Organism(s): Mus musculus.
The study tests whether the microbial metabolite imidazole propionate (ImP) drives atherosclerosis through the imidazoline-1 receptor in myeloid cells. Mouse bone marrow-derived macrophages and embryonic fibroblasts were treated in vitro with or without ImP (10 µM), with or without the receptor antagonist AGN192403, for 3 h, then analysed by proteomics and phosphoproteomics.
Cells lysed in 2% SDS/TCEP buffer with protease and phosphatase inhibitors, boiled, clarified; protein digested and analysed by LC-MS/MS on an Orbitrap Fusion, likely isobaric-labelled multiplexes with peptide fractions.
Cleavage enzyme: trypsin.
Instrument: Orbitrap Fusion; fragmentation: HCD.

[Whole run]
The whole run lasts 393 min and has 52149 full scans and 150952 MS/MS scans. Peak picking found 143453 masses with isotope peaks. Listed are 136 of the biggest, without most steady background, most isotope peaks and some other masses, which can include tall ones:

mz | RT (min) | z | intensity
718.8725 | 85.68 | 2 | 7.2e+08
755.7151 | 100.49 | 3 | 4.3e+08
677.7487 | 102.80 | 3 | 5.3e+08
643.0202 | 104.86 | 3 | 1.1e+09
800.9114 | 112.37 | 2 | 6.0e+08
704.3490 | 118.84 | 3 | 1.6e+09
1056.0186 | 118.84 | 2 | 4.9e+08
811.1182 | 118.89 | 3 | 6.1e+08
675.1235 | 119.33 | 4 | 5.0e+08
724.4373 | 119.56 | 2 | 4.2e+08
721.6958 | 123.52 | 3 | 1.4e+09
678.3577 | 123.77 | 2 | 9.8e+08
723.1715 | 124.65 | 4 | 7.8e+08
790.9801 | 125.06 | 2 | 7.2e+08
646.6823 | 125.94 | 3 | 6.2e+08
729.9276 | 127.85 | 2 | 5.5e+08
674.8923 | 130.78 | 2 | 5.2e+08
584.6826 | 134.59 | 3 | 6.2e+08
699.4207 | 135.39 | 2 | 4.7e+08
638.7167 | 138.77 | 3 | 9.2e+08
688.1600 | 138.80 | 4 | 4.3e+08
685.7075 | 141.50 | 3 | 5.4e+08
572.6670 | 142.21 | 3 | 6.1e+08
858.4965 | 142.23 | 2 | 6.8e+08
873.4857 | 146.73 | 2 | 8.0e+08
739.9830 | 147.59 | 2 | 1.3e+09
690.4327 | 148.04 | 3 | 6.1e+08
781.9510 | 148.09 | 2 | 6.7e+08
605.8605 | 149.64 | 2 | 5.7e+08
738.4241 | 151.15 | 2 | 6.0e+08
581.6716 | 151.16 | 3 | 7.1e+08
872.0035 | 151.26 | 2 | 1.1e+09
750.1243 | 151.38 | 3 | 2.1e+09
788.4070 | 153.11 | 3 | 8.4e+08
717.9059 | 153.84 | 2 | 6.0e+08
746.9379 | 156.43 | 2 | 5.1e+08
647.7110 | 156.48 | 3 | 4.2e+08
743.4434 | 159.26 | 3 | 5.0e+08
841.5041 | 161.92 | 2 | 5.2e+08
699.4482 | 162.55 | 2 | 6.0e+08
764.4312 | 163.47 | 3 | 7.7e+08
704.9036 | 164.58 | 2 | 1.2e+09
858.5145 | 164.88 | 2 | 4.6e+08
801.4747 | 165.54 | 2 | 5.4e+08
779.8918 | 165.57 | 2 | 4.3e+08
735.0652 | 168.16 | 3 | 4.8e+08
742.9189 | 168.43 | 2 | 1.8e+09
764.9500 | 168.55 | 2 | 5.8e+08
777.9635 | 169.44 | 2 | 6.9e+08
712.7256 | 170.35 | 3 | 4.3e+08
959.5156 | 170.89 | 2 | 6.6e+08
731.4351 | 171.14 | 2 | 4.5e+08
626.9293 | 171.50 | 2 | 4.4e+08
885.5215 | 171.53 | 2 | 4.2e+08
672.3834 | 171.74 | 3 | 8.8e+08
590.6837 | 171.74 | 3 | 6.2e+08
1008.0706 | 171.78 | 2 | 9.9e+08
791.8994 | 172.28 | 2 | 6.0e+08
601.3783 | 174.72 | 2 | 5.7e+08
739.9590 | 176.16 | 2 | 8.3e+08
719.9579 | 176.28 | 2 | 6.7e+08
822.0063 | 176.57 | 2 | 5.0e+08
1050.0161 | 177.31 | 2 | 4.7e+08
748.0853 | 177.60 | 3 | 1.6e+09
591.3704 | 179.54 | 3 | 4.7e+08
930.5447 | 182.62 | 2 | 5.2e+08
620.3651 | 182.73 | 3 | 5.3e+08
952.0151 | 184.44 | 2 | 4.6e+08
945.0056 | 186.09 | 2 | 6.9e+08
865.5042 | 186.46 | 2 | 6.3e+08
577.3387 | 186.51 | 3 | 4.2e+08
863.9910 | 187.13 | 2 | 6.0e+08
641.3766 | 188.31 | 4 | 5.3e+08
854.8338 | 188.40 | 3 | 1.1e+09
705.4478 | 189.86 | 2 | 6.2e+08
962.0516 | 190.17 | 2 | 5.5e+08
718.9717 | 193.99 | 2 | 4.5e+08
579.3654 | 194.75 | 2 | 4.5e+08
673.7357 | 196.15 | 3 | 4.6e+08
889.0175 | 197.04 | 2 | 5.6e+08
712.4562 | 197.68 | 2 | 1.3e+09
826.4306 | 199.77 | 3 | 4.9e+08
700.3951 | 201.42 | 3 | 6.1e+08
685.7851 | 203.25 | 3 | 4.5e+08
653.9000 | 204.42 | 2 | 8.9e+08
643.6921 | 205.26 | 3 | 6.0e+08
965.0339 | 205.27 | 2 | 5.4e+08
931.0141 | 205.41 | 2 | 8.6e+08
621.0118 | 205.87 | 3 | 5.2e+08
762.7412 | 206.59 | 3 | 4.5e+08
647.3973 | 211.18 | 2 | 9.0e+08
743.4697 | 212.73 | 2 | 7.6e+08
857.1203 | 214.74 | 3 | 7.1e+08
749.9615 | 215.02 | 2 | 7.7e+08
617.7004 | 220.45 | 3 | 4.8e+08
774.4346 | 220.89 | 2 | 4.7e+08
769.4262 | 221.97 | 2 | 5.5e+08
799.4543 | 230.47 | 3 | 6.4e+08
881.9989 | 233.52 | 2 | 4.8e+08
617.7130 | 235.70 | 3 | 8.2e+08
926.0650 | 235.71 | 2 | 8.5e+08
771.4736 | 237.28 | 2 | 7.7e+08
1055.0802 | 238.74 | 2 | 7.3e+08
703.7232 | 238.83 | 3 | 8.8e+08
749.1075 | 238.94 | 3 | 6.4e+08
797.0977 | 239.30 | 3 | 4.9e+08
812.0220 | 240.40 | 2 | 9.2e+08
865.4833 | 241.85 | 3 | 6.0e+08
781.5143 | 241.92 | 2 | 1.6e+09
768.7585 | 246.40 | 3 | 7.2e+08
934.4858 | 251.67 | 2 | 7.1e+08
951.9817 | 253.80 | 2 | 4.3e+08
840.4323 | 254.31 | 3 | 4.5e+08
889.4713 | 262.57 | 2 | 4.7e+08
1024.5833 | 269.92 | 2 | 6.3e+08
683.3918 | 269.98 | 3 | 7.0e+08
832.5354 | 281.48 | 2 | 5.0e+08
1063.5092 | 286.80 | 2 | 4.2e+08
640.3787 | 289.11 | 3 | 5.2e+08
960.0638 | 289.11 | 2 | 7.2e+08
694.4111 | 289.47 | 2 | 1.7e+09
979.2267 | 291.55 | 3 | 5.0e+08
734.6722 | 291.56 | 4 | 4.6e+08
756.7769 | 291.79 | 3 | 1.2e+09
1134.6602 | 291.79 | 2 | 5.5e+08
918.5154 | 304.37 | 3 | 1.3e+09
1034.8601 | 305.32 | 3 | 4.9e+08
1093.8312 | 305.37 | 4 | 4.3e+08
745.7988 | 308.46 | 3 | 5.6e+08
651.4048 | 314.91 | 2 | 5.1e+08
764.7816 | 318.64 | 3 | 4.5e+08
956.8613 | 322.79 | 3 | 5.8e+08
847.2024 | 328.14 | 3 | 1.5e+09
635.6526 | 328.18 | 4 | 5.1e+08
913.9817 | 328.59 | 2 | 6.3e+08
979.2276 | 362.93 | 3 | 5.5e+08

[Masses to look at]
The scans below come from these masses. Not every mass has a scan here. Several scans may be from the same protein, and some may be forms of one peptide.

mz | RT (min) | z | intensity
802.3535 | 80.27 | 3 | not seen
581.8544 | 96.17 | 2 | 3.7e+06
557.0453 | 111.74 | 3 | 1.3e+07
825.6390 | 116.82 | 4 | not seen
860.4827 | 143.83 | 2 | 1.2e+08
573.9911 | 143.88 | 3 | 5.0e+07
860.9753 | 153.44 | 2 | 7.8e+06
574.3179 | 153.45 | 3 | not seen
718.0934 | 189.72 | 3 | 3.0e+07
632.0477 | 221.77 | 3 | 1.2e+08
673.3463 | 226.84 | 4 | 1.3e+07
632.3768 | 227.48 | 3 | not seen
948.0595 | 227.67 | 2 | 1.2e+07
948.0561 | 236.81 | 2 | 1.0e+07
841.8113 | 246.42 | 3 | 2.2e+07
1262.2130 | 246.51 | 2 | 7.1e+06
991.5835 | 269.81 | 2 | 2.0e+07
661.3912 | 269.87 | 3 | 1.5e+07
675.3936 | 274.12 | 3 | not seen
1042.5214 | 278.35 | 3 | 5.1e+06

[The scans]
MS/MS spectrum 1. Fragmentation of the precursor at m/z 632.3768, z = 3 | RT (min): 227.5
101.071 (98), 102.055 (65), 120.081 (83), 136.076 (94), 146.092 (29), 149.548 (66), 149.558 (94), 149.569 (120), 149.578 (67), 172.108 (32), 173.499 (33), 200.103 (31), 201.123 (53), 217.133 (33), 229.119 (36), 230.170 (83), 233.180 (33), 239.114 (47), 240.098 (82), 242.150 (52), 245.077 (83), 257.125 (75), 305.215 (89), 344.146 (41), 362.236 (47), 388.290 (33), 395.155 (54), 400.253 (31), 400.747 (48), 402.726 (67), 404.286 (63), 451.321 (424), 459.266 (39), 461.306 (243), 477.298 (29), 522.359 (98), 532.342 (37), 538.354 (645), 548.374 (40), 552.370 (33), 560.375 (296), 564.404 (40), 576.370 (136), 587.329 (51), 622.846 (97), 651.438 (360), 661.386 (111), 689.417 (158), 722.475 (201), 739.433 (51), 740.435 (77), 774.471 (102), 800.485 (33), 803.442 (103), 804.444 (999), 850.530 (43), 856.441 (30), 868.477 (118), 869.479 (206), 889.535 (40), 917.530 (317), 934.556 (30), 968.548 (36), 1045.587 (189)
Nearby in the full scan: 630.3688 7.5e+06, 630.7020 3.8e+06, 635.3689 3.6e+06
Ion assignments:
y1 451.321
y2 538.354
y3 651.438
y4 722.475
y5 850.530
b1 362.236
b2 461.306
b3 560.375
b4 689.417
b5 804.444
b6 917.530
b7 1045.587
a6 889.535
int. QA-28 172.108
int. QA 200.103
int. IS 201.123
int. VQ[Deamidated] 229.119
int. LQ 242.150
int. Q[Deamidated]D 245.077
int. QQ 257.125
int. VQ[Deamidated]D 344.146
Q immonium 101.071
whole tag 305.215
Match: [TMTpro]-GVVQ[Deamidated]DLQQAISK[TMTpro] (99%)
From: Elongation factor 1-delta (Eef1d, P57776)

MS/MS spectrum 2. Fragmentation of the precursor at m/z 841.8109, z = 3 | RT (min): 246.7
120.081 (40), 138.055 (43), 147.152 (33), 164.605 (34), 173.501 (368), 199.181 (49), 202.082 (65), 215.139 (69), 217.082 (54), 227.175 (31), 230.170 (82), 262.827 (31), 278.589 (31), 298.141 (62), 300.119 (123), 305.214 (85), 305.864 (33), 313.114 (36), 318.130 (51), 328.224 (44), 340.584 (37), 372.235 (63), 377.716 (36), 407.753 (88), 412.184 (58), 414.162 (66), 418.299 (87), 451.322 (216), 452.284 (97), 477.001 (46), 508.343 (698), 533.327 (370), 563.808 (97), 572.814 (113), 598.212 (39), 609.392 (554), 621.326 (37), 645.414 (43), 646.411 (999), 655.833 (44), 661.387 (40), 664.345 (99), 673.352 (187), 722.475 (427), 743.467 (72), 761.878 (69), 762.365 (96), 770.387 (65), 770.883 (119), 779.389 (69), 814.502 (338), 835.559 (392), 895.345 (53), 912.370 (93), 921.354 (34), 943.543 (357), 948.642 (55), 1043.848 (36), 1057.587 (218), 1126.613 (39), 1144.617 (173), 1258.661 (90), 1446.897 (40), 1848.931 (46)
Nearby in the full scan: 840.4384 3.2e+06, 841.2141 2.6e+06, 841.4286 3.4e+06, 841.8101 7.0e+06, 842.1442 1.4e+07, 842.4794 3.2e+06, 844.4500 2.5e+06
Ion assignments:
y1 451.322
y2 508.343
y3 609.392
y4 722.475
y5 835.559
y6 948.642
b1 418.299
b2 533.327
b3 646.411
b4 743.467
b5 814.502
b6 943.543
b7 1057.587
b8 1144.617
b9 1258.661
b8-18 1126.613
int. II-28 199.181
int. NS 202.082
int. TI 215.139
int. SE 217.082
int. II 227.175
int. PAE 298.141
int. SET-18 300.119
int. SET 318.130
int. TII 328.224
int. PAEN 412.184
whole tag 305.214
Match: [TMTpro]-IDLPAENSNSETIIITGK[TMTpro] (99%)
From: Vigilin (Hdlbp, Q8VDJ3)

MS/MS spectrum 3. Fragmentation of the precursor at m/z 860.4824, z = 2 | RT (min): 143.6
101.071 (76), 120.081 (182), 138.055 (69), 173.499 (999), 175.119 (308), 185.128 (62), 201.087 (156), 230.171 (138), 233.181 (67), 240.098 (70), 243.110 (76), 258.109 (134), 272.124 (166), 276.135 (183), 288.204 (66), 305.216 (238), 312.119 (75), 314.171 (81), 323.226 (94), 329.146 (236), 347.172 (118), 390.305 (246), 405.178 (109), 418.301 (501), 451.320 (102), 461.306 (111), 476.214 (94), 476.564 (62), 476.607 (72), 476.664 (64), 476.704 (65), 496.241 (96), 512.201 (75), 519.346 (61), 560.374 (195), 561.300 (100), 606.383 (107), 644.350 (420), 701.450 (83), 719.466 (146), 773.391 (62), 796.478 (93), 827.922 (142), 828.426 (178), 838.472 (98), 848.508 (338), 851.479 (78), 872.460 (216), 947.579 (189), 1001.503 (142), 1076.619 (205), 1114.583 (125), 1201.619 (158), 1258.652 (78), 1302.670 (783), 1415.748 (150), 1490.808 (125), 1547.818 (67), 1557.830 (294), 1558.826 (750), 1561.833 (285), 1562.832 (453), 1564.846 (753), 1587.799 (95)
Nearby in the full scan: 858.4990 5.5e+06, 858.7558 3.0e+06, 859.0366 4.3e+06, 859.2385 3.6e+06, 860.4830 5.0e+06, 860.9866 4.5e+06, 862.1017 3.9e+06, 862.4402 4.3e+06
Ion assignments:
y1 175.119
y2 288.204
y5 644.350
y6 773.391
y7 872.460
y8 1001.503
y9 1114.583
y10 1201.619
y11 1302.670
b1 418.301
b2 519.346
b3 606.383
b4 719.466
b5 848.508
b6 947.579
b7 1076.619
b4-18 701.450
b10-17 1415.748
a1 390.305
p-18^2+ 851.479
Q immonium 101.071
whole tag 305.216
Match: [TMTpro]-ITSLEVENQNLR (99%)
From: Elongation factor 1-delta (Eef1d, P57776)

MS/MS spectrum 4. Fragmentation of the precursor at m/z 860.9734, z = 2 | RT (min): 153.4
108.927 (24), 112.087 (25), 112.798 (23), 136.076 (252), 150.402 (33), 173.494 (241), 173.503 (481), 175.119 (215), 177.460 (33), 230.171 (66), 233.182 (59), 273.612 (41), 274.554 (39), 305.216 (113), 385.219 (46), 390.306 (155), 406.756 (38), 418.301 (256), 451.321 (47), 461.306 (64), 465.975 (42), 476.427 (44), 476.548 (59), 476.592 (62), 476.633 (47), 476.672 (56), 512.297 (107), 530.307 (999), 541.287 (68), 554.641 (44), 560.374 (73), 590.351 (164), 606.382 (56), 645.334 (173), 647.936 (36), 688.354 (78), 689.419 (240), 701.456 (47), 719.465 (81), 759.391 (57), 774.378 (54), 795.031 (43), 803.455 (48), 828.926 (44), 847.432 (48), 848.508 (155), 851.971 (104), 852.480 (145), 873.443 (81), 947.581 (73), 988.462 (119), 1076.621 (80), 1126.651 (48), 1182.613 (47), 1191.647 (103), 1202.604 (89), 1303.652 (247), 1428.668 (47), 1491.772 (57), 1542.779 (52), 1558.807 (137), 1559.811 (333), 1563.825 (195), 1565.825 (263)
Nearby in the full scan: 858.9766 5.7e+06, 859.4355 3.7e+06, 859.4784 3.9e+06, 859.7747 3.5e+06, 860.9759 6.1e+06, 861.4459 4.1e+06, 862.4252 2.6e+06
Relative to scan 3, this peptide measures about 0.98 Da heavier. Shared peaks include that scan's b1, b3, b4, b5, b6, b7 and y1. Moved by the same mass: that scan's y5 to 645.334, y6 to 774.378, y7 to 873.443, y10 to 1202.604, y11 to 1303.652.
Ion assignments:
y1 175.119
y4 530.307
y5 645.334
y6 774.378
y7 873.443
y10 1202.604
y11 1303.652
b1 418.301
b3 606.382
b4 719.465
b5 848.508
b6 947.581
b7 1076.621
b8 1191.647
y3-17 385.219
y4-18 512.297
b4-18 701.456
a1 390.306
p-18^2+ 851.971
R-17 immonium 112.087
whole tag 305.216
p-18^2+ isotope 852.480
Match: [TMTpro]-ITSLEVEN[Deamidated]QNLR (99%)
From: Elongation factor 1-delta (Eef1d, P57776)

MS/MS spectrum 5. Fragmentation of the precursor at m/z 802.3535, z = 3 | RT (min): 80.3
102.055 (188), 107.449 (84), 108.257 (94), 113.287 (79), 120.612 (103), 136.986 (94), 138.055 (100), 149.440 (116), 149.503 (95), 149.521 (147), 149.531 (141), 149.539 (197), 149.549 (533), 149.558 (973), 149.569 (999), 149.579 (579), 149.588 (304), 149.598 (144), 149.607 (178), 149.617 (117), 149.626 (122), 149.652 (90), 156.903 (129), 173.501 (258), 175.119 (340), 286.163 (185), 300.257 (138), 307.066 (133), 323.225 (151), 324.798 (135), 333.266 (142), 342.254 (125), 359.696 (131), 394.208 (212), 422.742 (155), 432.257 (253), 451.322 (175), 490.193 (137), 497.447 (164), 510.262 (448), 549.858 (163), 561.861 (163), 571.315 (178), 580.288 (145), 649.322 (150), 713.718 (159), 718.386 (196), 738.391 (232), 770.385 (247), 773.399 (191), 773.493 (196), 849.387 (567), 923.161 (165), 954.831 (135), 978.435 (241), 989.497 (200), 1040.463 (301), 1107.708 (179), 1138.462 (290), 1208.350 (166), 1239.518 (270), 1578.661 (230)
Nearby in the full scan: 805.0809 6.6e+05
Ion assignments:
y1 175.119
y4 432.257
y8 849.387
y9 978.435
y10 1138.462
y11 1239.518
b2 571.315
b2^2+ 286.163
b3 718.386
b3^2+ 359.696
b6^2+ 510.262
b4-18^2+ 394.208
E immonium 102.055
Match: [TMTpro]-HEFSVDM[Oxidation]TC[Carbamidomethyl]EGC[Carbamidomethyl]AEAVSR (99%)
From: Copper transport protein ATOX1 (Atox1, O08997)

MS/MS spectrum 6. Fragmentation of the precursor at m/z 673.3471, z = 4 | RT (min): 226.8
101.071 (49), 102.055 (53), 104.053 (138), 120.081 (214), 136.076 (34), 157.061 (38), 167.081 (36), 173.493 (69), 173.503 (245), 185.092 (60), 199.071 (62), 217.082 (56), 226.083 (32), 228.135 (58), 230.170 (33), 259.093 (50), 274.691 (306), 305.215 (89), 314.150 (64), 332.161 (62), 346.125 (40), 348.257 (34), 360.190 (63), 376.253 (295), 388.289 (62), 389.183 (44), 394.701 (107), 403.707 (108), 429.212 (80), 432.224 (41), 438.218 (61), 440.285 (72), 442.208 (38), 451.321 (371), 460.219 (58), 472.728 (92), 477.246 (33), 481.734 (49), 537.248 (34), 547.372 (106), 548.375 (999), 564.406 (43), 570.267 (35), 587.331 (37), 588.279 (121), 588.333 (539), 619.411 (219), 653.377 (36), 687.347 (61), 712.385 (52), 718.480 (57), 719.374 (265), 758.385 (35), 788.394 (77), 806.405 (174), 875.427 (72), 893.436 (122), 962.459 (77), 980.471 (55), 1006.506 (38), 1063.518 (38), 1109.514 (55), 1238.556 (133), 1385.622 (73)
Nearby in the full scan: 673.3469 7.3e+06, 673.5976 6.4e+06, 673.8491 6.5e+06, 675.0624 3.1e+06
Ion assignments:
y1 451.321
y2 548.375
y2^2+ 274.691
y3 619.411
y4 718.480
y10^2+ 653.377
b1 376.253
b3 588.333
b4 719.374
b5 806.405
b6 893.436
b7 980.471
b8 1109.514
b9 1238.556
b10 1385.622
b5-18 788.394
b6-18 875.427
b7-18 962.459
a1 348.257
int. PS-18 167.081
int. PS 185.092
int. SE-18 199.071
int. SE 217.082
int. QV 228.135
int. EE 259.093
int. FPS-18 314.150
int. FPS 332.161
int. SEE 346.125
int. PSFG 389.183
int. PSFGA 460.219
int. PSFGAQ 588.279
Q immonium 101.071
E immonium 102.055
M immonium 104.053
F immonium 120.081
whole tag 305.215
Match: [TMTpro]-APDMSSSEEFPSFGAQVAPK[TMTpro] (99%)
From: Vigilin (Hdlbp, Q8VDJ3)

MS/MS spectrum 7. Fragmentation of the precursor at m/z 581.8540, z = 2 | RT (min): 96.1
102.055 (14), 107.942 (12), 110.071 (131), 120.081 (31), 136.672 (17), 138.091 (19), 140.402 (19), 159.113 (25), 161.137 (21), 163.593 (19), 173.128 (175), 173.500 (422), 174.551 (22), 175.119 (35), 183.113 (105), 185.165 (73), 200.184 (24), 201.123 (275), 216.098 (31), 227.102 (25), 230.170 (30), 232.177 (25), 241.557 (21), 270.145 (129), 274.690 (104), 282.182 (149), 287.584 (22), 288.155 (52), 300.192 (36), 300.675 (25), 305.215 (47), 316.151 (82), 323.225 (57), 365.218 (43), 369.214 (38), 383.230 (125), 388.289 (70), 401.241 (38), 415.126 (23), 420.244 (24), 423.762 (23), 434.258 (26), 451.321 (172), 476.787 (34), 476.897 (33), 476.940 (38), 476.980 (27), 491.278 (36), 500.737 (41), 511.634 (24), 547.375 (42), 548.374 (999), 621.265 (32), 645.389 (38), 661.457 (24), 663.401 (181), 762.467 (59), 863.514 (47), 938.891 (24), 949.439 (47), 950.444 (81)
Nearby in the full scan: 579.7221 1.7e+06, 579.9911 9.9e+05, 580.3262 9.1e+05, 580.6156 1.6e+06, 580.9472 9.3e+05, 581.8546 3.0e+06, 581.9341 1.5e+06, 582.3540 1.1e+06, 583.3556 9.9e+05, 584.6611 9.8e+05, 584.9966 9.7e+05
Ion assignments:
y1 451.321
y2 548.374
y3 663.401
y4 762.467
y5 863.514
b2 201.123
b3 300.192
b4 401.241
y3-18 645.389
b2-18 183.113
b3-18 282.182
b4-18 383.230
a2 173.128
int. SVT-18 270.145
int. SVT 288.155
int. TVD 316.151
whole tag 305.215
Match: LSVTVDPK[TMTpro] (99%)
From: Vigilin (Hdlbp, Q8VDJ3)

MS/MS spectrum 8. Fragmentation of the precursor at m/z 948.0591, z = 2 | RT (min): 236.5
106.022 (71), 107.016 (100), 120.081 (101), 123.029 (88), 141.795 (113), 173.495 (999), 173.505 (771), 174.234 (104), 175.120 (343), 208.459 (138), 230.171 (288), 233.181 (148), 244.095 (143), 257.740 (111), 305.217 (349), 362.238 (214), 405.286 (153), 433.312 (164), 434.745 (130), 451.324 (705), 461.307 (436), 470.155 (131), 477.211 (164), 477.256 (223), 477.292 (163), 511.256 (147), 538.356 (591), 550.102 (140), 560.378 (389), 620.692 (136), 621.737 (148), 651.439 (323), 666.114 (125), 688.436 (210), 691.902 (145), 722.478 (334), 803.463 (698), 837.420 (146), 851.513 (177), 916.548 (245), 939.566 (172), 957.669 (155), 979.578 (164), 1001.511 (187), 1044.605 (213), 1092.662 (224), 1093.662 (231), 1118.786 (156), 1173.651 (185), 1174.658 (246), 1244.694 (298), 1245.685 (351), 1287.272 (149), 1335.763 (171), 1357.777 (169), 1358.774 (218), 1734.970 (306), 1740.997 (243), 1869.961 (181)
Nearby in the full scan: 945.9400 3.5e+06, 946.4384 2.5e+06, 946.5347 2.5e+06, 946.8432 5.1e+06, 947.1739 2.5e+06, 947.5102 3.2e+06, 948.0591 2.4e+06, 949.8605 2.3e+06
The same neutral mass as scan 1, in a different charge state, but 9 min later. A modification may sit on another residue here, which would move the fragments between the two sites. Recurring here: scan 1's b1, b2, b3, y1, y2, y3 and y4.
Ion assignments:
y1 451.324
y2 538.356
y3 651.439
y4 722.478
y5 851.513
y6 979.578
y7 1092.662
y9 1335.763
b1 362.238
b2 461.307
b3 560.378
b4 688.436
b5 803.463
b6 916.548
b7 1044.605
b8 1173.651
b9 1244.694
b10 1357.777
a2 433.312
int. QD 244.095
whole tag 305.217
y7 isotope 1093.662
b8 isotope 1174.658
b10 isotope 1358.774
Match: [TMTpro]-GVVQDLQQ[Deamidated]AISK[TMTpro] (99%)
From: Elongation factor 1-delta (Eef1d, P57776)

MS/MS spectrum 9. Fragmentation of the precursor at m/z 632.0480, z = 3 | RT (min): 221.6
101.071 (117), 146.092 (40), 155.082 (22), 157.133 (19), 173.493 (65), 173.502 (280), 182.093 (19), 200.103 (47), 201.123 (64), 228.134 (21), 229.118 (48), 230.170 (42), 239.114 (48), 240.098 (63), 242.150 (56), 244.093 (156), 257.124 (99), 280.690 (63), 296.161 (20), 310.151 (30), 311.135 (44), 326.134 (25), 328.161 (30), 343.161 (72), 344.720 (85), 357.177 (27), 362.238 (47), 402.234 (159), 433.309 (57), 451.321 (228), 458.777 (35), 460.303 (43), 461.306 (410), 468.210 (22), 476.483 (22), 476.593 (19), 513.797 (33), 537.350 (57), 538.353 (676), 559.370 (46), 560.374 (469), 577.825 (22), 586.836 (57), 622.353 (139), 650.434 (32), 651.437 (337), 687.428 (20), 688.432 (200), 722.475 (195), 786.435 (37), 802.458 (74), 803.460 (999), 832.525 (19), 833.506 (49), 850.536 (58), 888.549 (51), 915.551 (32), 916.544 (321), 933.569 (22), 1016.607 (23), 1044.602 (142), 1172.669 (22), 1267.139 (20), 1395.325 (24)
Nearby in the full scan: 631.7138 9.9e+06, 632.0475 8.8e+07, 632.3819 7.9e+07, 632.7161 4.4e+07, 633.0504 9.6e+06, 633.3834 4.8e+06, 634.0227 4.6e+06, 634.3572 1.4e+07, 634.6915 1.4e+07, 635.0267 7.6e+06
Relative to scan 8, this peptide measures about 0.98 Da lighter. The peaks in common include scan 8's b4, b5, b6, b7, y1, y2, y3 and y4. Moved by the same mass: scan 8's b8 to 1172.669, y5 to 850.536.
Ion assignments:
y1 451.321
y2 538.353
y3 651.437
y4 722.475
y5 850.536
b1 362.238
b2 461.306
b3 560.374
b4 688.432
b5 803.460
b6 916.544
b7 1044.602
b8 1172.669
y5-18 832.525
y5-17 833.506
b5-17 786.435
a2 433.309
a6 888.549
a7 1016.607
int. QA 200.103
int. IS 201.123
int. VQ 228.134
int. DL 229.118
int. LQ 242.150
int. QD 244.093
int. QQ 257.124
int. QQA 328.161
int. VQD 343.161
int. QDL 357.177
Q immonium 101.071
Match: [TMTpro]-GVVQDLQQAISK[TMTpro] (99%)
From: Elongation factor 1-delta (Eef1d, P57776)

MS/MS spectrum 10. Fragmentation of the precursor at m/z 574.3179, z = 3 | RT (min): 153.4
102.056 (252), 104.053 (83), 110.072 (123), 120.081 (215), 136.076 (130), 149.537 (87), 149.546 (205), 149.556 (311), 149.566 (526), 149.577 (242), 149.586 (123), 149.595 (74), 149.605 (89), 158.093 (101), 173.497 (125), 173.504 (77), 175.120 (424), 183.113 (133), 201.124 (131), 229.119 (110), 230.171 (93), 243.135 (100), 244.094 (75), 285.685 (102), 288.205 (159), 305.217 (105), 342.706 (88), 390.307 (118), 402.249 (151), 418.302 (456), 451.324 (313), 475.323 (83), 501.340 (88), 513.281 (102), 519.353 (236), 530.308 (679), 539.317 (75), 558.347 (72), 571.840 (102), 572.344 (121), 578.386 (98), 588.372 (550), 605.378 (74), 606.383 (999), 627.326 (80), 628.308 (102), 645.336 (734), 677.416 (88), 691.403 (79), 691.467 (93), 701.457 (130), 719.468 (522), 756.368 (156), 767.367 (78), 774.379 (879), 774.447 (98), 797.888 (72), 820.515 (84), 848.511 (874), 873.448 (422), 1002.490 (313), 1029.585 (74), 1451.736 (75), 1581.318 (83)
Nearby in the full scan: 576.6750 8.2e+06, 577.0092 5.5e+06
Same neutral mass as scan 4, in a different charge state and at about the same time. The peaks in common include that scan's b3, b4, b5, y1, y4, y5, y6 and y7.
Ion assignments:
y1 175.120
y2 288.205
y3 402.249
y4 530.308
y5 645.336
y6 774.379
y7 873.448
y8 1002.490
b1 418.302
b2 519.353
b3 606.383
b4 719.468
b5 848.511
y1-17 158.093
y4-17 513.281
y5-17 628.308
y6-18 756.368
b2-18 501.340
b3-18 588.372
b4-18 701.457
a1 390.307
a3 578.386
a5 820.515
int. SL-18 183.113
int. SL 201.124
int. EV 229.119
int. LE 243.135
int. N[Deamidated]Q 244.094
E immonium 102.056
whole tag 305.217
Match: [TMTpro]-ITSLEVEN[Deamidated]QNLR (99%)
From: Elongation factor 1-delta (Eef1d, P57776)

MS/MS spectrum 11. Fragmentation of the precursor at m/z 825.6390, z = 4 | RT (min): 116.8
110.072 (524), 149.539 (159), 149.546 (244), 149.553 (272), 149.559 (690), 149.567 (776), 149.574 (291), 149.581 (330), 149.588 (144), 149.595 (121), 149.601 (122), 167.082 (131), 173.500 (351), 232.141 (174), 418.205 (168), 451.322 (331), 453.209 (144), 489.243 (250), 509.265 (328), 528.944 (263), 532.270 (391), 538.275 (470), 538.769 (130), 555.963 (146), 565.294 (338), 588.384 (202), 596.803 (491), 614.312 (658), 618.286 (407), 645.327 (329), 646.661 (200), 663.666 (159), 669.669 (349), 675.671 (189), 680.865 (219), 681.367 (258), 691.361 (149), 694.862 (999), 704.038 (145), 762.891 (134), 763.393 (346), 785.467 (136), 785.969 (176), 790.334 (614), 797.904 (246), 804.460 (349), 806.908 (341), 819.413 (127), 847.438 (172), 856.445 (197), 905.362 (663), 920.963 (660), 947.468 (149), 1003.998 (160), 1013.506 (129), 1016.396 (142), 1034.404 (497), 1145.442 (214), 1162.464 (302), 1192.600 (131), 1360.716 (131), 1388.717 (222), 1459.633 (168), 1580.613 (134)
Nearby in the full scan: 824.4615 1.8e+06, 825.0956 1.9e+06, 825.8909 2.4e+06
Ion assignments:
y2 232.141
y4 418.205
y5 489.243
y6 618.286
y8 790.334
y9 905.362
y10 1034.404
y11 1162.464
y14 1459.633
b7 1192.600
b7^2+ 596.803
b8^2+ 645.327
b9 1388.717
b9^2+ 694.862
b10^2+ 763.393
b10^3+ 509.265
b11^2+ 806.908
b11^3+ 538.275
b12^2+ 856.445
b13^2+ 920.963
b13^3+ 614.312
b14^3+ 646.661
b15^3+ 675.671
y10-18 1016.396
y11-17 1145.442
b11-18^2+ 797.904
b12-18^2+ 847.438
b15-18^2+ 1003.998
a9 1360.716
int. HSVE 453.209
H immonium 110.072
Match: [TMTpro]-FPDREENPVHSVEPSIQEN[Deamidated]GDEAGEGR (99%)
From: Vigilin (Hdlbp, Q8VDJ3)

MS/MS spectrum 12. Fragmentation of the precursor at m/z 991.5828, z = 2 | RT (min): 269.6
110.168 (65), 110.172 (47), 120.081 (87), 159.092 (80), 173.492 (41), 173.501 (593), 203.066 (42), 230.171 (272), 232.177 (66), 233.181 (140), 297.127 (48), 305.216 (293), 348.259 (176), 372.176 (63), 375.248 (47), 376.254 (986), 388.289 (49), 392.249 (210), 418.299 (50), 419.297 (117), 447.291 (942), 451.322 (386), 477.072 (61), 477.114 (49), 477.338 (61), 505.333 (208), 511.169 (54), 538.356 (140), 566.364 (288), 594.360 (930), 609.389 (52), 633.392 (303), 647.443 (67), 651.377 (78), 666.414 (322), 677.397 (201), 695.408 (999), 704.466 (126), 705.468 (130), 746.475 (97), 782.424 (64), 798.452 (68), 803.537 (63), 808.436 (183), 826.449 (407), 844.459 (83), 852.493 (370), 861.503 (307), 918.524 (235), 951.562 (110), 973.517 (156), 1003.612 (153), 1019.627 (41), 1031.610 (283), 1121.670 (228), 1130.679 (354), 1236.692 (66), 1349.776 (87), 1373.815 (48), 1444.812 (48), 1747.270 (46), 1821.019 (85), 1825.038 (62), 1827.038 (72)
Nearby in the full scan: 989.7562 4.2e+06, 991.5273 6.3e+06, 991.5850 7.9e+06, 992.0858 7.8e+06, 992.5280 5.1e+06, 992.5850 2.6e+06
Ion assignments:
y1 451.322
y2 538.356
y3 609.389
y4 666.414
y5 852.493
y6 951.562
y8 1121.670
y9 1236.692
y10 1349.776
b1 392.249
b2 505.333
b3 633.392
b4 746.475
b5 861.503
b6 918.524
b7 1031.610
b8 1130.679
b11 1444.812
a2 477.338
a7 1003.612
W immonium 159.092
whole tag 305.216
Match: [TMTpro]-SIQLDGLVWGASK[TMTpro] (99%)
From: Elongation factor 1-delta (Eef1d, P57776)

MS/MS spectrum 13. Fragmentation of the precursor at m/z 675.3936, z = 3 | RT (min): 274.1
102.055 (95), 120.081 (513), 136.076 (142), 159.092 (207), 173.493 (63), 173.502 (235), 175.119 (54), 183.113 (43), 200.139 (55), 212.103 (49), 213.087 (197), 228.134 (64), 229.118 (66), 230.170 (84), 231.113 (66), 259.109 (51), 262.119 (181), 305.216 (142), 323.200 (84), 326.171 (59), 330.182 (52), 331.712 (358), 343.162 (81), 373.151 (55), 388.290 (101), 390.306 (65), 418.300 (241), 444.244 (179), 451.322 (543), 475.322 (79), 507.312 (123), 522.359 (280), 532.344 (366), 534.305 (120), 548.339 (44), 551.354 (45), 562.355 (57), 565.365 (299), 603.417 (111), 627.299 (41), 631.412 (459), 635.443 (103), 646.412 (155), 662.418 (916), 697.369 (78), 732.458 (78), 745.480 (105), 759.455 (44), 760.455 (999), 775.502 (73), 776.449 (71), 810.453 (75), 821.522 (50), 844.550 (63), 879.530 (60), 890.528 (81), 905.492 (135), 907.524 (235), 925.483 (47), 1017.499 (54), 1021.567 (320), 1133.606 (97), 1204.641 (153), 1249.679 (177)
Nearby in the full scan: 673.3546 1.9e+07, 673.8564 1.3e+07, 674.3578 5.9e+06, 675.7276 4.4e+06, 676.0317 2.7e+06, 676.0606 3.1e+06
Ion assignments:
y1 451.322
y2 565.365
y3 662.418
y3^2+ 331.712
y4 775.502
y5 890.528
b1 418.300
b2 475.322
b3 532.344
b4 631.412
b5 760.455
b6 907.524
b7 1021.567
b9 1249.679
y2-17 548.339
y3-17^2+ 323.200
a1 390.306
a4 603.417
a5 732.458
a6 879.530
int. NI-28 200.139
int. PN 212.103
int. NI 228.134
int. VE 229.118
int. FN 262.119
int. DLP 326.171
int. NID 343.162
E immonium 102.055
F immonium 120.081
whole tag 305.216
Match: [TMTpro]-LGGVEFNIDLPNK[TMTpro] (99%)
From: Copper transport protein ATOX1 (Atox1, O08997)
Probably mixed in: [TMTpro]-TTPATELDAWLAK[TMTpro] [z=3] - b2 507.312, y2 522.359, y3 635.443, b5 776.449, y4 821.522, b6 905.492, b8 1133.606, b9 1204.641

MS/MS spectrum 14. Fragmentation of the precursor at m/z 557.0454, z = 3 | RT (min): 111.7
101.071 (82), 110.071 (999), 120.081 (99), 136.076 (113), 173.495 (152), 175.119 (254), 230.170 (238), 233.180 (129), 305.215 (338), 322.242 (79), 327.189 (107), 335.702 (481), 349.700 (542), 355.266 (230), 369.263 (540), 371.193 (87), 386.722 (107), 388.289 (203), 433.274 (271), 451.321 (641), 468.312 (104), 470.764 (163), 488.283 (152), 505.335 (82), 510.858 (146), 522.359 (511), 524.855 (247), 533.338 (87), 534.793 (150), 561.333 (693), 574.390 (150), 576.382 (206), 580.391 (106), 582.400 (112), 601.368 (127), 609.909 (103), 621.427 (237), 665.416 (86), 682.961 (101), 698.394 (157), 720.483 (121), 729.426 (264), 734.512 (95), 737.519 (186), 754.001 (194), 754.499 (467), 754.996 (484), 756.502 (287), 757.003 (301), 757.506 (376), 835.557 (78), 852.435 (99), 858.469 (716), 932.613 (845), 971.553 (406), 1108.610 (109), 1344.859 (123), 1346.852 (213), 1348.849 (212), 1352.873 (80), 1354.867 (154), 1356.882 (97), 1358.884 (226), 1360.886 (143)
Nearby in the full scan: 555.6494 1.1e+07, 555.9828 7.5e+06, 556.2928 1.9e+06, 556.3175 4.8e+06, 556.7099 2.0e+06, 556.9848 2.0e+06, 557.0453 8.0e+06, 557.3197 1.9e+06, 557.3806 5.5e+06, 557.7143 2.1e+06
Ion assignments:
y1 451.321
y2 522.359
y3 621.427
y4 734.512
y5 835.557
y6 932.613
b1 737.519
b1^2+ 369.263
b3^2+ 468.312
b4^2+ 524.855
b5^2+ 574.390
b6^2+ 609.909
y2-17 505.335
whole tag 305.215
Match: [TMTpro]-K[TMTpro]PTLVAK[TMTpro] (99%)
From: Elongation factor 1-delta (Eef1d, P57776)

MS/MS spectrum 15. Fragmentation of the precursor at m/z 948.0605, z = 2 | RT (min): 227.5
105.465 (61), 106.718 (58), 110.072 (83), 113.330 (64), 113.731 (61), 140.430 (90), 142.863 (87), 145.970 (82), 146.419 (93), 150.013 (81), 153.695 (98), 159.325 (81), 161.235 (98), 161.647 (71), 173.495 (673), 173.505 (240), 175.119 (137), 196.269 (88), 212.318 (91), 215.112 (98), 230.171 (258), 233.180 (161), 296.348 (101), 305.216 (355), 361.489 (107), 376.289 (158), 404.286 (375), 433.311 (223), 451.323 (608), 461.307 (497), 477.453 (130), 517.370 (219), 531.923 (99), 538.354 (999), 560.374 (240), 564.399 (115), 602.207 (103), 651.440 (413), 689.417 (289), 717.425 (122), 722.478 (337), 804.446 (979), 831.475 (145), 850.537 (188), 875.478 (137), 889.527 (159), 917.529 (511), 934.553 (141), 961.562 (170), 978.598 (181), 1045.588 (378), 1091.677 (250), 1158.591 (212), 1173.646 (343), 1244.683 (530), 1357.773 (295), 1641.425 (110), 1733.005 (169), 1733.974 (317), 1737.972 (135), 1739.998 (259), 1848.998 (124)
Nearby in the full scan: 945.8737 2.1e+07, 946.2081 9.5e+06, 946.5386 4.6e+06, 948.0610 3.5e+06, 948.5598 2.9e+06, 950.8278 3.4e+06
Same neutral mass as scan 1, in a different charge state and at about the same time. Recurring here: that scan's b5, b6, b7, y1, y2, y3, y4 and y5.
Ion assignments:
y1 451.323
y2 538.354
y3 651.440
y4 722.478
y5 850.537
y6 978.598
y7 1091.677
b2 461.307
b3 560.374
b4 689.417
b5 804.446
b6 917.529
b7 1045.588
b8 1173.646
b9 1244.683
b10 1357.773
y6-17 961.562
a2 433.311
whole tag 305.216
Match: [TMTpro]-GVVQ[Deamidated]DLQQAISK[TMTpro] (98%)
From: Elongation factor 1-delta (Eef1d, P57776)

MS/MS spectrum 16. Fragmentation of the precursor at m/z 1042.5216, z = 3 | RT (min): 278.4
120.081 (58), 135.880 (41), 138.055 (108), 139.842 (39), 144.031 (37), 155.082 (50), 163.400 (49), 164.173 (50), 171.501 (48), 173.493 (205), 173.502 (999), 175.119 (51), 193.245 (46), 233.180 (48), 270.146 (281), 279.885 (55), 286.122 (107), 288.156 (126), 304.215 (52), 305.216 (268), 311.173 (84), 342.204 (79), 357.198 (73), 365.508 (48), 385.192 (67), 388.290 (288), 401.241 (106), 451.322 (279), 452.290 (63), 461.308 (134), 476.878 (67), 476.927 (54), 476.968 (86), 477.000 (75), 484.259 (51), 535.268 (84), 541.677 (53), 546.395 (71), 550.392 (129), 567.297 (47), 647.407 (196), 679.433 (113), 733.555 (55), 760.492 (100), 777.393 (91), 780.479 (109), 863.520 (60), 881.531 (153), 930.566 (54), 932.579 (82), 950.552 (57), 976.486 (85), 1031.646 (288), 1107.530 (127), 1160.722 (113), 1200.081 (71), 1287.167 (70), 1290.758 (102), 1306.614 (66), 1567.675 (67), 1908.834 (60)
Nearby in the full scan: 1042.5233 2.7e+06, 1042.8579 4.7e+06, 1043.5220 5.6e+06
Ion assignments:
y1 175.119
y4 535.268
y6 777.393
y8 976.486
y9 1107.530
y13 1567.675
y19^2+ 1306.614
b3 288.156
b4 401.241
b8 1160.722
b3-18 270.146
whole tag 305.216
Match: SSILLDVK[TMTpro]PWDDETDMAQLETC[Carbamidomethyl]VR (90%)
From: Elongation factor 1-delta (Eef1d, P57776)

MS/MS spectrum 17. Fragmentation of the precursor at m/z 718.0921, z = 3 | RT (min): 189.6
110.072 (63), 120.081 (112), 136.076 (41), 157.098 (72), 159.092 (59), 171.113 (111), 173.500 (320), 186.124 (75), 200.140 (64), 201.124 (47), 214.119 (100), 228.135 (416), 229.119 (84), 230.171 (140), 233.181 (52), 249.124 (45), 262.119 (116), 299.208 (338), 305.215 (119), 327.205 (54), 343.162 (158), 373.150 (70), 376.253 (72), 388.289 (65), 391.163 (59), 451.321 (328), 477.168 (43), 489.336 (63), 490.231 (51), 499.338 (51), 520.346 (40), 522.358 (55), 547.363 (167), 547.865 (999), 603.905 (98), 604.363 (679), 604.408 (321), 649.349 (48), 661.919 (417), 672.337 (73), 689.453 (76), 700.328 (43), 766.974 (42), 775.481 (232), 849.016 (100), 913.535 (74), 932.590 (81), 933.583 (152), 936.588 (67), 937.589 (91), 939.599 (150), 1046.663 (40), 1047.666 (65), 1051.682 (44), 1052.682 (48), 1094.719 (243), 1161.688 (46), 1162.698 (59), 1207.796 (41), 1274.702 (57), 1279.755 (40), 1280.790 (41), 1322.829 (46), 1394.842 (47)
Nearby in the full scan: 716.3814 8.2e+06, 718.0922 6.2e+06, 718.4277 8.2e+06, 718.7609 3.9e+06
Ion assignments:
y1 451.321
y3^2+ 499.338
y4 1094.719
y4^2+ 547.865
y5 1207.796
y5^2+ 604.408
y6 1322.829
y6^2+ 661.919
y8^2+ 775.481
y9^2+ 849.016
y10^2+ 913.535
b2 171.113
b3 228.135
b4 327.205
y8-17^2+ 766.974
b7-17 700.328
a3 200.140
a4 299.208
int. GV 157.098
int. VE-28 201.124
int. GGV 214.119
int. VE 229.119
int. FN 262.119
int. NID 343.162
int. EFN-18 373.150
int. EFN 391.163
int. VEFN 490.231
F immonium 120.081
whole tag 305.215
Match: LGGVEFNIDLPNK[TMTpro]K[TMTpro] (99%)
From: Copper transport protein ATOX1 (Atox1, O08997)

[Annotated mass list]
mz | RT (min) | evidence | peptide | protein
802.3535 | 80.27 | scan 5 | [TMTpro]-HEFSVDM[Oxidation]TC[Carbamidomethyl]EGC[Carbamidomethyl]AEAVSR | Atox1
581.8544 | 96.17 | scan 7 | LSVTVDPK[TMTpro] | Hdlbp
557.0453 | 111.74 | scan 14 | [TMTpro]-K[TMTpro]PTLVAK[TMTpro] | Eef1d
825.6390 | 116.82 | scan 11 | [TMTpro]-FPDREENPVHSVEPSIQEN[Deamidated]GDEAGEGR | Hdlbp
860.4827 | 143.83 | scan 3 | [TMTpro]-ITSLEVENQNLR | Eef1d
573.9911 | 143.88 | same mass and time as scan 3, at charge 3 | [TMTpro]-ITSLEVENQNLR | Eef1d
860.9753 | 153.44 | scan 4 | [TMTpro]-ITSLEVEN[Deamidated]QNLR | Eef1d
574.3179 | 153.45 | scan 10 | [TMTpro]-ITSLEVEN[Deamidated]QNLR | Eef1d
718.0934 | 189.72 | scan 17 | LGGVEFNIDLPNK[TMTpro]K[TMTpro] | Atox1
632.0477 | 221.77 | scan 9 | [TMTpro]-GVVQDLQQAISK[TMTpro] | Eef1d
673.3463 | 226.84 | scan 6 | [TMTpro]-APDMSSSEEFPSFGAQVAPK[TMTpro] | Hdlbp
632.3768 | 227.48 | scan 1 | [TMTpro]-GVVQ[Deamidated]DLQQAISK[TMTpro] | Eef1d
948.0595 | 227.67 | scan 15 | [TMTpro]-GVVQ[Deamidated]DLQQAISK[TMTpro] | Eef1d
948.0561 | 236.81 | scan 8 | [TMTpro]-GVVQDLQQ[Deamidated]AISK[TMTpro] | Eef1d
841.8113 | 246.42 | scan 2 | [TMTpro]-IDLPAENSNSETIIITGK[TMTpro] | Hdlbp
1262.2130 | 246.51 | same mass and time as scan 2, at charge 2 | [TMTpro]-IDLPAENSNSETIIITGK[TMTpro] | Hdlbp
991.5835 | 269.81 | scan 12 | [TMTpro]-SIQLDGLVWGASK[TMTpro] | Eef1d
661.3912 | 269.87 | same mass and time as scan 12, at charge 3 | [TMTpro]-SIQLDGLVWGASK[TMTpro] | Eef1d
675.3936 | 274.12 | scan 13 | [TMTpro]-LGGVEFNIDLPNK[TMTpro] | Atox1
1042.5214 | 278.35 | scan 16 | SSILLDVK[TMTpro]PWDDETDMAQLETC[Carbamidomethyl]VR | Eef1d

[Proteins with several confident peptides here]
- Scans 1, 3, 4, 8, 9, 10, 12, 14, 15 and 16: 5 peptides of Elongation factor 1-delta (Eef1d, P57776). These scans cover residues 84-107 and 189-232 of its 281 residues.
- Scans 2, 6, 7 and 11: 4 peptides of Vigilin (Hdlbp, Q8VDJ3). These scans cover residues 615-632, 909-935, 1055-1062 and 1241-1260 of its 1268 residues.
- Scans 5, 13 and 17: 3 peptides of Copper transport protein ATOX1 (Atox1, O08997). These scans cover residues 4-21 and 26-39 of its 68 residues.